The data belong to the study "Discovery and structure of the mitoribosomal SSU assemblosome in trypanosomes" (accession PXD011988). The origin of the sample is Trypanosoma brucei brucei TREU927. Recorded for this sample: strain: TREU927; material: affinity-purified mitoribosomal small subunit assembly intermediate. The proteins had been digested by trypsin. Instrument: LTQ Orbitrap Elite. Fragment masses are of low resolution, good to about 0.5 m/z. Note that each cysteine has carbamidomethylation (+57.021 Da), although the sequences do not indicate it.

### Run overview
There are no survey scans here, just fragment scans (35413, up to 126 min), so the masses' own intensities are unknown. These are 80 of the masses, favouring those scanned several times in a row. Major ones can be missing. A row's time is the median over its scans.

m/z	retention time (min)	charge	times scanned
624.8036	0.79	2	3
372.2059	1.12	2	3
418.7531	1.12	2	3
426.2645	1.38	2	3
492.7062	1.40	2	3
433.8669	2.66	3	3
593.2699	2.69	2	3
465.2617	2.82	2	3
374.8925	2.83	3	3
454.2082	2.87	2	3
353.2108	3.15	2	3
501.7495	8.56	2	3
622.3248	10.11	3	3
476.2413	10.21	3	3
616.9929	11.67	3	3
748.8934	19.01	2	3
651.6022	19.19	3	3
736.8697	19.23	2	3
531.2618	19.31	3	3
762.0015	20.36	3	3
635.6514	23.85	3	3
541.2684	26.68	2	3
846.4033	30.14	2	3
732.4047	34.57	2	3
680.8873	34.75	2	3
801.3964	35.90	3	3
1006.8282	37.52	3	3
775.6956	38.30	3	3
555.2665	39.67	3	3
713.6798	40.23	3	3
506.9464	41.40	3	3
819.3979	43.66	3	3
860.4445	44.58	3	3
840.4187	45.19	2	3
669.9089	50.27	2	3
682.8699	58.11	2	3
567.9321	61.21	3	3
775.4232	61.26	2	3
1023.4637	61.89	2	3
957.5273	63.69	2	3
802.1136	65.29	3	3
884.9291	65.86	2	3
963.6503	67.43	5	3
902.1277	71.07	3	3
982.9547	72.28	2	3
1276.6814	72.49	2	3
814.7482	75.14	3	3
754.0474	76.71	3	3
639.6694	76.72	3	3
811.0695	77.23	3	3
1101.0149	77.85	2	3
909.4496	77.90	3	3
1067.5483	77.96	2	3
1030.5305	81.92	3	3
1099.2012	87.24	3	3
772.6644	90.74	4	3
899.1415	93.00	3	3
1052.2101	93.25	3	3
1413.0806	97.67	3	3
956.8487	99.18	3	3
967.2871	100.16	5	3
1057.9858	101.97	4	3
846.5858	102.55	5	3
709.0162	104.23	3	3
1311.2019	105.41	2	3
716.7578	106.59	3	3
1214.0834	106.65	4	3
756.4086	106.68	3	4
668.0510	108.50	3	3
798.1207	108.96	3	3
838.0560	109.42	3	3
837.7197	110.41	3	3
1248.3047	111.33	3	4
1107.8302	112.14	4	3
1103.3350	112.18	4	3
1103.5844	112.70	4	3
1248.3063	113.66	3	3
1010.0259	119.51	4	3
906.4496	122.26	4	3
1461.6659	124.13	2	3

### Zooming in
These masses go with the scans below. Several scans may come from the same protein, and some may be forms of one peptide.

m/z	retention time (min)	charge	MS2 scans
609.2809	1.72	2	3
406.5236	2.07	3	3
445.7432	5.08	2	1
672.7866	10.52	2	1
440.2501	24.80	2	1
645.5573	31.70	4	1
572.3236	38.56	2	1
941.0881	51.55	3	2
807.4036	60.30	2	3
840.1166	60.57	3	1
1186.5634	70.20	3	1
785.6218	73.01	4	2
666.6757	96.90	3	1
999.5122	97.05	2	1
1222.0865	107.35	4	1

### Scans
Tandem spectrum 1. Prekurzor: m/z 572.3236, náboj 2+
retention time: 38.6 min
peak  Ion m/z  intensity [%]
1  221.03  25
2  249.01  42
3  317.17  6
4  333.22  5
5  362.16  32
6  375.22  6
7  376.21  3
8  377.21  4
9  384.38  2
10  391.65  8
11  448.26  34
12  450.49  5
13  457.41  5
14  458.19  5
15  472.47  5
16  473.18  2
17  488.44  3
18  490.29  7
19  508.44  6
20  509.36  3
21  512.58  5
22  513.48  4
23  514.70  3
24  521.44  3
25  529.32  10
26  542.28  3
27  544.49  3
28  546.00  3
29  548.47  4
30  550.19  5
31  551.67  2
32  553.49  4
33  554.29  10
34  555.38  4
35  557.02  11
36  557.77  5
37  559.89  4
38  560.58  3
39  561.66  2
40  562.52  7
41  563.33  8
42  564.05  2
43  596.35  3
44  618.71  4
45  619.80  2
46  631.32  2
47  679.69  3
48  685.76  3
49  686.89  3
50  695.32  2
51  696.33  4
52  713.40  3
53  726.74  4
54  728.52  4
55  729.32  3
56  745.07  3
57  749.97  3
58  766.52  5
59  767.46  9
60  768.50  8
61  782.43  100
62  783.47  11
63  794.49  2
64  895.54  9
Top hit: TFIPGDPVGLK
Certainty: 99%
Alternative assignments: none found
From: Uncharacterized protein (Tb11.02.0890, Q386H1)
Identified fragments:
221.03	a2
249.01	b2
317.17	y3
362.16	b3
448.26	y9++
631.32	b6
782.43	y8
783.47	y8 M+1
895.54	y9

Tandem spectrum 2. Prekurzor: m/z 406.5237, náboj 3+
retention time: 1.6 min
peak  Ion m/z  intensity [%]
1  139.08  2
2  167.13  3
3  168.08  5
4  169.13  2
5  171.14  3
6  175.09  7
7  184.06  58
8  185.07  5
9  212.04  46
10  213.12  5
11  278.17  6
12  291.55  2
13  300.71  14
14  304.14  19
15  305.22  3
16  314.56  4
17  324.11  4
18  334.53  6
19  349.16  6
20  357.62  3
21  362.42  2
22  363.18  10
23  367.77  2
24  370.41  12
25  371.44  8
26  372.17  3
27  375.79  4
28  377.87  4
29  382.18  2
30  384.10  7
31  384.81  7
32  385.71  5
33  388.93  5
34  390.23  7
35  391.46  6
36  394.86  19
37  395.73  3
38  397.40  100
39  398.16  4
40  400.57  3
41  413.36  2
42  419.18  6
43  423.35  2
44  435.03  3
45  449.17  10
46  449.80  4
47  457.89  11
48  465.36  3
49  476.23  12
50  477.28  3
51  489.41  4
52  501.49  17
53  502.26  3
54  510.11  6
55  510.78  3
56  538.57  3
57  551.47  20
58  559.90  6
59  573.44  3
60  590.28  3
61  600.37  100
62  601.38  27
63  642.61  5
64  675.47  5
Top hit: VVHEYNGDER
Certainty: 99%
Alternative assignments: none found
From: Cytochrome C oxidase subunit IV (PMID:12467979) (trCOIV, Q4GYG7)
Identified fragments:
171.14	a2
175.09	y1
304.14	y2
419.18	y3
449.17	b8-NH3++ or b8-H2O++
457.89	b8++
465.36	b4
476.23	y4
477.28	y4 M+1
590.28	y5

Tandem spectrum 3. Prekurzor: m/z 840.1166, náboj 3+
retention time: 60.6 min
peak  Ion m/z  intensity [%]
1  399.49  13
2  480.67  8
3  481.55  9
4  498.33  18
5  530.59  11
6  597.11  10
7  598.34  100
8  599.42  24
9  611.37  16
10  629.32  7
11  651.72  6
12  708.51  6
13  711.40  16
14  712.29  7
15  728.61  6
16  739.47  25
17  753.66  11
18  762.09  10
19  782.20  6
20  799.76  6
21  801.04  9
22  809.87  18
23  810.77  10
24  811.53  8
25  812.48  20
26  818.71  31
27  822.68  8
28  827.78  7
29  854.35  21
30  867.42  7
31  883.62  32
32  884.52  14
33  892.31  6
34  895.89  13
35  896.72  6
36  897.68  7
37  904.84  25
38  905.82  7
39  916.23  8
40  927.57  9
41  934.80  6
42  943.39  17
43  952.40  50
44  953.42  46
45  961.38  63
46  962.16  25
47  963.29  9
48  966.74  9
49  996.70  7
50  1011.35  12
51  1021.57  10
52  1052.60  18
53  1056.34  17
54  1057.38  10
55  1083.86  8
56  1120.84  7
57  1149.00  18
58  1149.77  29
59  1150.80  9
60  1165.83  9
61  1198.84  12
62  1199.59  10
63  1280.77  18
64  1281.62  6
Top hit: RNNIPLSLGNIGDGTIATIPYYR
Certainty: 90%
Alternative assignments: none found
From: Uncharacterized protein (Tb11.02.0890, Q386H1)
Identified fragments:
498.33	b4
597.11	b11++
598.34	y4
599.42	y4 M+1
708.51	b6
711.40	y5
712.29	y5 M+1
762.09	b15++
812.48	y6
818.71	b16++
883.62	y7
884.52	y7 M+1
904.84	b18++
961.38	b19++
996.70	y8
1011.35	y19++

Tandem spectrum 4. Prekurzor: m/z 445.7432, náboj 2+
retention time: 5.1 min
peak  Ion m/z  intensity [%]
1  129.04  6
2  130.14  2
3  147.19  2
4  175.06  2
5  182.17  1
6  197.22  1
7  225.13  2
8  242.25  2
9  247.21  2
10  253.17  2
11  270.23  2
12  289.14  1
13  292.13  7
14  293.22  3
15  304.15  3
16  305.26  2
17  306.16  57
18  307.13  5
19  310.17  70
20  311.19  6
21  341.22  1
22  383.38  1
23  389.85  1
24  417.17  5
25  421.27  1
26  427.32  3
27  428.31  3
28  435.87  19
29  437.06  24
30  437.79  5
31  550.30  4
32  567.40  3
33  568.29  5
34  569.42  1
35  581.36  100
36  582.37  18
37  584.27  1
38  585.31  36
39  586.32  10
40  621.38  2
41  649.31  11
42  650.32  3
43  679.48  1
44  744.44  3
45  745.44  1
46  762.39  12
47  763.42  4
Top hit: KLVEDMR
Certainty: 99%
Alternative assignments: none found
From: Cytochrome C oxidase subunit IV (PMID:12467979) (trCOIV, Q4GYG7)
Identified fragments:
306.16	y2
437.06	prec-H2O++
550.30	y4
567.40	b5-H2O
568.29	b5-NH3
569.42	b5-NH3 M+1
585.31	b5
586.32	b5 M+1
649.31	y5
650.32	y5 M+1
744.44	y6-H2O
762.39	y6
763.42	y6 M+1

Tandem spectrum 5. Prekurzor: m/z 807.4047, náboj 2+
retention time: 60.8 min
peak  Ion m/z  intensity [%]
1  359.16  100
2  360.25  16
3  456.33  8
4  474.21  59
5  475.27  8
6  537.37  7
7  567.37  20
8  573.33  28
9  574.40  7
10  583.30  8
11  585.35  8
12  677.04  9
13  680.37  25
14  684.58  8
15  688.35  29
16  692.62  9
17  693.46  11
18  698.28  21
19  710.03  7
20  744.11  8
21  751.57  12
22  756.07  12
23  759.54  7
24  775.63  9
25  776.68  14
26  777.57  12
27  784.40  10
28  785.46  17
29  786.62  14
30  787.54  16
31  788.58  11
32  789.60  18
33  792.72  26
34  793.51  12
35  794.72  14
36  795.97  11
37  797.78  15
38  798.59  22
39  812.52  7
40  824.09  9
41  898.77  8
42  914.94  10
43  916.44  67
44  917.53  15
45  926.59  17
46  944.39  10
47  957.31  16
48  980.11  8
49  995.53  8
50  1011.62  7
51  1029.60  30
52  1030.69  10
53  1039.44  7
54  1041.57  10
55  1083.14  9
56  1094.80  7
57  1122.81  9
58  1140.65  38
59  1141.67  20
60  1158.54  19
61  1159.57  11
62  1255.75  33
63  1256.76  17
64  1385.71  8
Top hit: EVVQELLDDVDPSR
Certainty: 99%
Alternative assignments: none found
From: Cytochrome C oxidase subunit IV (PMID:12467979) (trCOIV, Q4GYG7)
Identified fragments:
359.16	y3
360.25	y3 M+1
474.21	y4
475.27	y4 M+1
567.37	b5-H2O
573.33	y5
574.40	y5 M+1
585.35	b5
680.37	b6-H2O
688.35	y6
693.46	y12++
698.28	b6
798.59	prec-H2O++
916.44	y8
917.53	y8 M+1
926.59	b8
1011.62	y9-H2O
1029.60	y9
1030.69	y9 M+1
1041.57	b9
1140.65	b10
1141.67	b10 M+1
1158.54	y10
1159.57	y10 M+1
1255.75	b11
1256.76	b11 M+1
1385.71	y12

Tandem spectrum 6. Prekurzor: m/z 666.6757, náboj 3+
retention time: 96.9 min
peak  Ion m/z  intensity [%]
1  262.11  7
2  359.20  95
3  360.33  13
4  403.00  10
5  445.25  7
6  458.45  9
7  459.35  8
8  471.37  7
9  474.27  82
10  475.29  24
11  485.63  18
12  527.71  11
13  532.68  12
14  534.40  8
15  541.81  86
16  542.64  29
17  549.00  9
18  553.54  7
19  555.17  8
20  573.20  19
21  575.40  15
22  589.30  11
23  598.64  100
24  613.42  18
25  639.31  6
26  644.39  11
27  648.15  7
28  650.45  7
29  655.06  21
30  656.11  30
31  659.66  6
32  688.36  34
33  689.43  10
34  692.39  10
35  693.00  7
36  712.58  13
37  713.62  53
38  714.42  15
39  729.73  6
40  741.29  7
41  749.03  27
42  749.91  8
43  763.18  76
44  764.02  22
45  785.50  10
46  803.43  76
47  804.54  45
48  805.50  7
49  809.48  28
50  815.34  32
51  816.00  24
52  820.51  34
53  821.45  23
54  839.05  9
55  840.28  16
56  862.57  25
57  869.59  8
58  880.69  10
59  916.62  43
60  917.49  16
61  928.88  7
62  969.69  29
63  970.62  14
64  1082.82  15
Relative to scan 5, this peptide measures about 384.21 Da heavier. Recurring here: scan 5's y3, y4, y5, y6 and y8.
Top hit: DLREVVQELLDDVDPSR
Certainty: 99%
Alternative assignments: none found
From: Cytochrome C oxidase subunit IV (PMID:12467979) (trCOIV, Q4GYG7)
Identified fragments:
262.11	y2
359.20	y3
360.33	y3 M+1
474.27	y4
475.29	y4 M+1
485.63	b8++
541.81	b9++
573.20	y5
598.64	b10++
613.42	b5
656.11	b11++
688.36	y6
689.43	y6 M+1
712.58	b6
713.62	b12++
763.18	b13++
803.43	y7
804.54	y7 M+1
820.51	b14++
916.62	y8
917.49	y8 M+1

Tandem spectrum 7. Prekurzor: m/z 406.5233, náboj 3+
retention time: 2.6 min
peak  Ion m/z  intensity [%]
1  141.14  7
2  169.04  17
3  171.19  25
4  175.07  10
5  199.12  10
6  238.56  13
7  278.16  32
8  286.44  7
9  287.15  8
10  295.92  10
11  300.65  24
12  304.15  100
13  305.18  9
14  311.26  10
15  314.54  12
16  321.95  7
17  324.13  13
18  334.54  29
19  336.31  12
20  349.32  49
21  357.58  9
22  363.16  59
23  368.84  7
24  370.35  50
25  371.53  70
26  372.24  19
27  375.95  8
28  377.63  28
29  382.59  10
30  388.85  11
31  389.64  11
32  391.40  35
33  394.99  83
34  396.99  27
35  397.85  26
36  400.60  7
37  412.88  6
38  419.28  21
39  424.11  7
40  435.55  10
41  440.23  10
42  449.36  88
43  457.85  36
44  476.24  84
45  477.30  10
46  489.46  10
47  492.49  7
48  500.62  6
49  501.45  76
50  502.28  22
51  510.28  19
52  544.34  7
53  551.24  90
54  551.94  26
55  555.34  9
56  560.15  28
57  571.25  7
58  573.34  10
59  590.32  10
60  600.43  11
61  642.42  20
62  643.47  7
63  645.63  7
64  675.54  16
The same precursor as scan 2. The peaks in common include that scan's b8++, y1, y2, y3, y4 and y5.
Top hit: VVHEYNGDER
Certainty: 99%
Alternative assignments: none found
From: Cytochrome C oxidase subunit IV (PMID:12467979) (trCOIV, Q4GYG7)
Identified fragments:
171.19	a2
175.07	y1
199.12	b2
295.92	y5++
304.15	y2
336.31	b3
371.53	b6++
391.40	b7-H2O++
419.28	y3
457.85	b8++
476.24	y4
477.30	y4 M+1
510.28	y8++
560.15	y9++
590.32	y5

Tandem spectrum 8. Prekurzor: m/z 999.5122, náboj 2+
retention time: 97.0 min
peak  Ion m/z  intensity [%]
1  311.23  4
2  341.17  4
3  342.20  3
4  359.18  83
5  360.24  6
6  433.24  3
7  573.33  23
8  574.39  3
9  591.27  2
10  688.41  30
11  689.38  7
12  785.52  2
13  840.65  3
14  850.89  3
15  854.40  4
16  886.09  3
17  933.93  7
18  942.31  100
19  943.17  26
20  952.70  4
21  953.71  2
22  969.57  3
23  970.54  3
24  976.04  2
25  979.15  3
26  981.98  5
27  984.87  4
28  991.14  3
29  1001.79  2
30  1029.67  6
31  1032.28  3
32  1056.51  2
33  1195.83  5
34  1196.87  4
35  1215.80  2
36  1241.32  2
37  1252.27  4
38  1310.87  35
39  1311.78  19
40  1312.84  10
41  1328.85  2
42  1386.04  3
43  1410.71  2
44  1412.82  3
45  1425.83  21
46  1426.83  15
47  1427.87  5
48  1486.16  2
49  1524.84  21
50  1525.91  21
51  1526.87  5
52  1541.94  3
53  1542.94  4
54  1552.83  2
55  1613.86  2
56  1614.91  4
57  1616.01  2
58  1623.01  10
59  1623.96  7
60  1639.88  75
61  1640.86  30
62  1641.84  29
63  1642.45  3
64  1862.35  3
The same neutral mass as scan 6, in a different charge state and at about the same time. Recurring here: scan 6's y3, y5 and y6.
Top hit: DLREVVQELLDDVDPSR
Certainty: 99%
Alternative assignments: none found
From: Cytochrome C oxidase subunit IV (PMID:12467979) (trCOIV, Q4GYG7)
Identified fragments:
341.17	y3-H2O
359.18	y3
360.24	y3 M+1
573.33	y5
574.39	y5 M+1
688.41	y6
689.38	y6 M+1
840.65	b7
942.31	y16++
952.70	b8-NH3
953.71	b8-NH3 M+1
969.57	b8
1029.67	y9
1195.83	b10
1196.87	b10 M+1
1310.87	b11
1311.78	b11 M+1
1425.83	b12
1426.83	b12 M+1
1524.84	b13
1525.91	b13 M+1
1613.86	y14
1623.01	b14-NH3
1623.96	b14-NH3 M+1
1639.88	b14
1640.86	b14 M+1

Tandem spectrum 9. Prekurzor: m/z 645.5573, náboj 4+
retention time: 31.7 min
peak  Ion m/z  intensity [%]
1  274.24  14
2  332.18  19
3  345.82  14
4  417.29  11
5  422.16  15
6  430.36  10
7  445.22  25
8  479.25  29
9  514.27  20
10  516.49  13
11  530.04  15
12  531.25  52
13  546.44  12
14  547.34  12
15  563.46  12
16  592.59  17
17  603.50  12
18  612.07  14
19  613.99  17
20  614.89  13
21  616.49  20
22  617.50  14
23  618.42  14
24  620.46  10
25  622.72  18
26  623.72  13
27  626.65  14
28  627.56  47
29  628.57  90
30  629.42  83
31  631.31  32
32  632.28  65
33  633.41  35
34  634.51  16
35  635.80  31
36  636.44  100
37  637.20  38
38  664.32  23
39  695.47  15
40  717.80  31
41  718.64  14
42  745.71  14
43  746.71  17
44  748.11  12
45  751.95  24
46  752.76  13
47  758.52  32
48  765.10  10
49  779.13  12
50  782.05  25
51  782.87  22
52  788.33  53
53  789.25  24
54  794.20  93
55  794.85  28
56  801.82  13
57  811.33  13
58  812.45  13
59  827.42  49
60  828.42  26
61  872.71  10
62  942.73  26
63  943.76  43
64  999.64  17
Top hit: no confident match

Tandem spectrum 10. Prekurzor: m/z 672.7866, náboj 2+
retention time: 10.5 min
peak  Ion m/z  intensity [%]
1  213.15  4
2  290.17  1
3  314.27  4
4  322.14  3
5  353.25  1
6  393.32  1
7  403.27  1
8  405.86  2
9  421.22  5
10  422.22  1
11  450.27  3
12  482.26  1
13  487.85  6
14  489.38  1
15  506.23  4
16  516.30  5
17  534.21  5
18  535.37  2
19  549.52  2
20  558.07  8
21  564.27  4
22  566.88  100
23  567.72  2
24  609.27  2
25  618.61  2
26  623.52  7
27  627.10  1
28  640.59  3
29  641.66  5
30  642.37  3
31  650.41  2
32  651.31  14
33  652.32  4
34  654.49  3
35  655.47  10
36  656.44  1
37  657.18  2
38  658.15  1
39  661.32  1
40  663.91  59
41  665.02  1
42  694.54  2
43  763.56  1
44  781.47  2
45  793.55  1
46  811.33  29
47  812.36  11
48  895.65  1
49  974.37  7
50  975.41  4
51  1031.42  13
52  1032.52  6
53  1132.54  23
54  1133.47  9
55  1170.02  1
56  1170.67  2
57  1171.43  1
Top hit: VITGYCSNCDR
Certainty: 99%
Alternative assignments: none found
From: Uncharacterized protein (Tb11.02.0890, Q386H1)
Identified fragments:
213.15	b2
290.17	y2
314.27	b3
450.27	y3
487.85	y7++
534.21	b5
535.37	b5 M+1
564.27	y4
566.88	y9++
623.52	y10++
651.31	y5
652.32	y5 M+1
663.91	prec-H2O++
694.54	b6
811.33	y6
812.36	y6 M+1
974.37	y7
975.41	y7 M+1
1031.42	y8
1032.52	y8 M+1
1132.54	y9
1133.47	y9 M+1

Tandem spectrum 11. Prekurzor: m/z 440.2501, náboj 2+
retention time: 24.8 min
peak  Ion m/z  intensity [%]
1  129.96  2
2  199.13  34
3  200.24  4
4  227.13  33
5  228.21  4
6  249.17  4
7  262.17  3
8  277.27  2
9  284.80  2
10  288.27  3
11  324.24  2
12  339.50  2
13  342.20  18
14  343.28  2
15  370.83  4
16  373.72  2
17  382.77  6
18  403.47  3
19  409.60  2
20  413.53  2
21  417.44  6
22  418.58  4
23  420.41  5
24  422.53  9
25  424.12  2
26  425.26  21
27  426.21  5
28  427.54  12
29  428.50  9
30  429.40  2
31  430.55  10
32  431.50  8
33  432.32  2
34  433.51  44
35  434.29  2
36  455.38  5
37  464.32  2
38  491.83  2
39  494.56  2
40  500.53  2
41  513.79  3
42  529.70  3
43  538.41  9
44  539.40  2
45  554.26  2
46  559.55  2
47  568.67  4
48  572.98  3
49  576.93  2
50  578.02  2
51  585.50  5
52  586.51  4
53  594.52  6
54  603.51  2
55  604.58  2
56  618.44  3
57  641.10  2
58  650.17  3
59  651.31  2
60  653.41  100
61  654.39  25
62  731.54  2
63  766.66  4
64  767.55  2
Top hit: ILDIYSR
Certainty: 99%
Alternative assignments: none found
From: Cytochrome C oxidase subunit IV (PMID:12467979) (trCOIV, Q4GYG7)
Identified fragments:
199.13	a2
227.13	b2
262.17	y2
324.24	b3-H2O
342.20	b3
425.26	y3
426.21	y3 M+1
455.38	b4
538.41	y4
539.40	y4 M+1
618.44	b5
653.41	y5
654.39	y5 M+1

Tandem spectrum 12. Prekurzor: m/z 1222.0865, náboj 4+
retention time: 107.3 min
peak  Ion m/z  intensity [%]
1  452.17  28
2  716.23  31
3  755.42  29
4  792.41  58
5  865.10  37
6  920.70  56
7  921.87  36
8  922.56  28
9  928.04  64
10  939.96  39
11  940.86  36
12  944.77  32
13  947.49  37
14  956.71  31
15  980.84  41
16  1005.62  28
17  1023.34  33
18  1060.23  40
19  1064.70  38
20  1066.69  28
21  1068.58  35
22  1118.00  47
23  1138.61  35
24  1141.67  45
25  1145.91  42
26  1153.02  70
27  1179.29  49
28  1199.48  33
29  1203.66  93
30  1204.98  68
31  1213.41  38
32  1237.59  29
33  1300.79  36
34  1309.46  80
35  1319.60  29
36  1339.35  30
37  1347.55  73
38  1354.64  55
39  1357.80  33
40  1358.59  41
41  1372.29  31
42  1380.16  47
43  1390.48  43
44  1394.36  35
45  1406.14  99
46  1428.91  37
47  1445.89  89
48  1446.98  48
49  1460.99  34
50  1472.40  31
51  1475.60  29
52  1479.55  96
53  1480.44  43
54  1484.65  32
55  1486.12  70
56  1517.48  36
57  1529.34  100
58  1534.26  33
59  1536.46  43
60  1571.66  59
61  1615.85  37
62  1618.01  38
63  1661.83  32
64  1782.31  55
Top hit: no reliable match

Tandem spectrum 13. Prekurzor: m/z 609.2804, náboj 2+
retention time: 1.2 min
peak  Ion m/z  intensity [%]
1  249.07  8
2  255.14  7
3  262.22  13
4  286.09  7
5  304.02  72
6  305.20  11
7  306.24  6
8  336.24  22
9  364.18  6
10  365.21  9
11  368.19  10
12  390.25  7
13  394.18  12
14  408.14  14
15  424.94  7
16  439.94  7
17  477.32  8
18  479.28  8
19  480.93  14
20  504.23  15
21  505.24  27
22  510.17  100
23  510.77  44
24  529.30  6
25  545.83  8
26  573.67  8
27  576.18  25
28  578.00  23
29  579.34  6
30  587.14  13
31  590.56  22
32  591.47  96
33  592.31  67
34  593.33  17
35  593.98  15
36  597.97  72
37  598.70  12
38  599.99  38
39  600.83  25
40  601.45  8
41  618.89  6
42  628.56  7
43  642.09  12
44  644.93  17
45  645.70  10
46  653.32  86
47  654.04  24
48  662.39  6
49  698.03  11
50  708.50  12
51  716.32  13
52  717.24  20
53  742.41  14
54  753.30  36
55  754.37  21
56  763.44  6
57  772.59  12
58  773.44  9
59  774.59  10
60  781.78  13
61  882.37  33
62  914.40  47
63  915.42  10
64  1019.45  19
The same neutral mass as scan 7, in a different charge state. The peaks in common include scan 7's b3, y2 and y8++.
Top hit: VVHEYNGDER
Certainty: 99%
Alternative assignments: none found
From: Cytochrome C oxidase subunit IV (PMID:12467979) (trCOIV, Q4GYG7)
Identified fragments:
286.09	y2-H2O
304.02	y2
336.24	b3
510.17	y8++
599.99	prec-H2O++
742.41	b6
753.30	y6
754.37	y6 M+1
882.37	y7
914.40	b8
915.42	b8 M+1
1019.45	y8

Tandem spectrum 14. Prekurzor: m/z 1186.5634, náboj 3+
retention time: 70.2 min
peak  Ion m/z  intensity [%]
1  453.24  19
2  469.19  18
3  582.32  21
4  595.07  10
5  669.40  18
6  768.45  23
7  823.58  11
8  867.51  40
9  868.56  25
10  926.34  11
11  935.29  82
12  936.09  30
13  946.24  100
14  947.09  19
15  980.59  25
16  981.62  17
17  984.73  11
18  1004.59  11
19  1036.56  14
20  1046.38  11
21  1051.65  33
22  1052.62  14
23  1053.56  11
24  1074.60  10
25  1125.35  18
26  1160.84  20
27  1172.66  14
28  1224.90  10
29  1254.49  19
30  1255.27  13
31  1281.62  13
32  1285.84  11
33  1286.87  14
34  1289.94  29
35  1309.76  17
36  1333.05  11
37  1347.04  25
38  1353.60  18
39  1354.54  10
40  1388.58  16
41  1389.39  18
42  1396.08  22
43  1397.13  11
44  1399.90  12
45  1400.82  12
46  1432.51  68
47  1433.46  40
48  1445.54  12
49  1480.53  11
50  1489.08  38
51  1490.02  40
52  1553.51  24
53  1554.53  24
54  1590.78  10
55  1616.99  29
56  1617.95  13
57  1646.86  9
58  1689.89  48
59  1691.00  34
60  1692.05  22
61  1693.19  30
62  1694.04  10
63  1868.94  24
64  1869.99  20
Top hit: no reliable match

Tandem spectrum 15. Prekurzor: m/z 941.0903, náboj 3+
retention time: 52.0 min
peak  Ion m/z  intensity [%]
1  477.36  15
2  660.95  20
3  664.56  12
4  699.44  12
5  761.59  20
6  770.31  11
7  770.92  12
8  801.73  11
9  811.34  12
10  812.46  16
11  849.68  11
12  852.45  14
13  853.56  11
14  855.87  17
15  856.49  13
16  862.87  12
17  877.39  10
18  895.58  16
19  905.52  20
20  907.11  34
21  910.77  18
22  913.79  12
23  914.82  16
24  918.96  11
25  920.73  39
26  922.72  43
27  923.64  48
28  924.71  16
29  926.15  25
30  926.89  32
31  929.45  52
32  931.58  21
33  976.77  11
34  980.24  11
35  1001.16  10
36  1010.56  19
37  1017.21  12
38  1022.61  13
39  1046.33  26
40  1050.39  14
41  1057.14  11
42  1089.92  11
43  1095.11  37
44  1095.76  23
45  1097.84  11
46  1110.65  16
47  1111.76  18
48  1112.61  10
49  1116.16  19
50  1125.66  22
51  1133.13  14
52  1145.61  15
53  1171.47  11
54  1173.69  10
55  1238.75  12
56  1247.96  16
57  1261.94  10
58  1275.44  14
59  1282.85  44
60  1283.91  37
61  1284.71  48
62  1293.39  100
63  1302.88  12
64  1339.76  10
Top hit: unknown

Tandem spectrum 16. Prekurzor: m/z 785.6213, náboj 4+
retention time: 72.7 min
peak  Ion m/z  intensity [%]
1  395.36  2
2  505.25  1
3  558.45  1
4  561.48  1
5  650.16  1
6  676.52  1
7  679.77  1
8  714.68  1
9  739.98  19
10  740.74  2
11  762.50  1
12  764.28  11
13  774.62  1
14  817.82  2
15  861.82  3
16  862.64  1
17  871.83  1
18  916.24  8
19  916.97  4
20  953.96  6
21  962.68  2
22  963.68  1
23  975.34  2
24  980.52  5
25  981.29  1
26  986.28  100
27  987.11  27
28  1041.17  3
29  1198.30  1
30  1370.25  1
Top hit: MNIFSFGRESMCSFSATEGKESVPLTAR
Certainty: 45%
Alternative assignments: RVAHWNMVDGVALCATHDKVESSAGGESR, probability 10%
More than one peptide fits the precursor and some of the fragments.
From: FCP1 homology domain-containing protein (Tb10.26.0480, Q389J5), if the peptide is right
Identified fragments (top candidate):
953.96	b8
986.28	y18++

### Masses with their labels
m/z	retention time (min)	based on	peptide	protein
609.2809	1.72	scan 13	VVHEYNGDER	trCOIV
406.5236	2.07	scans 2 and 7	VVHEYNGDER	trCOIV
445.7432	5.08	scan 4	KLVEDMR	trCOIV
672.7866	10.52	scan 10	VITGYCSNCDR	Uncharacterized protein (Q386H1)
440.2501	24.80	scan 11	ILDIYSR	trCOIV
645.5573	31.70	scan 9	not assigned	-
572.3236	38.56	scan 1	TFIPGDPVGLK	Uncharacterized protein (Q386H1)
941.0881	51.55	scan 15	not assigned	-
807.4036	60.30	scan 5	EVVQELLDDVDPSR	trCOIV
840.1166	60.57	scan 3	RNNIPLSLGNIGDGTIATIPYYR	Uncharacterized protein (Q386H1)
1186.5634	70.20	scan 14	not assigned	-
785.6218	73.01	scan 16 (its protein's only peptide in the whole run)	MNIFSFGRESMCSFSATEGKESVPLTAR (only a guess)	FCP1 homology domain-containing protein (Q389J5), if the peptide is right (rests on one peptide)
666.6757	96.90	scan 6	DLREVVQELLDDVDPSR	trCOIV
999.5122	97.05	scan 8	DLREVVQELLDDVDPSR	trCOIV
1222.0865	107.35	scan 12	not assigned	-

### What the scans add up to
- Scans 1, 3 and 10: 3 peptides of Uncharacterized protein (Tb11.02.0890, Q386H1). These scans cover residues 156-166, 192-214 and 258-268 of its 312 residues.
- Scans 2, 4, 5, 6, 7, 8, 11 and 13: 5 peptides of Cytochrome C oxidase subunit IV (PMID:12467979) (trCOIV, Q4GYG7). These scans cover residues 272-288, 310-326 and 338-344 of its 353 residues.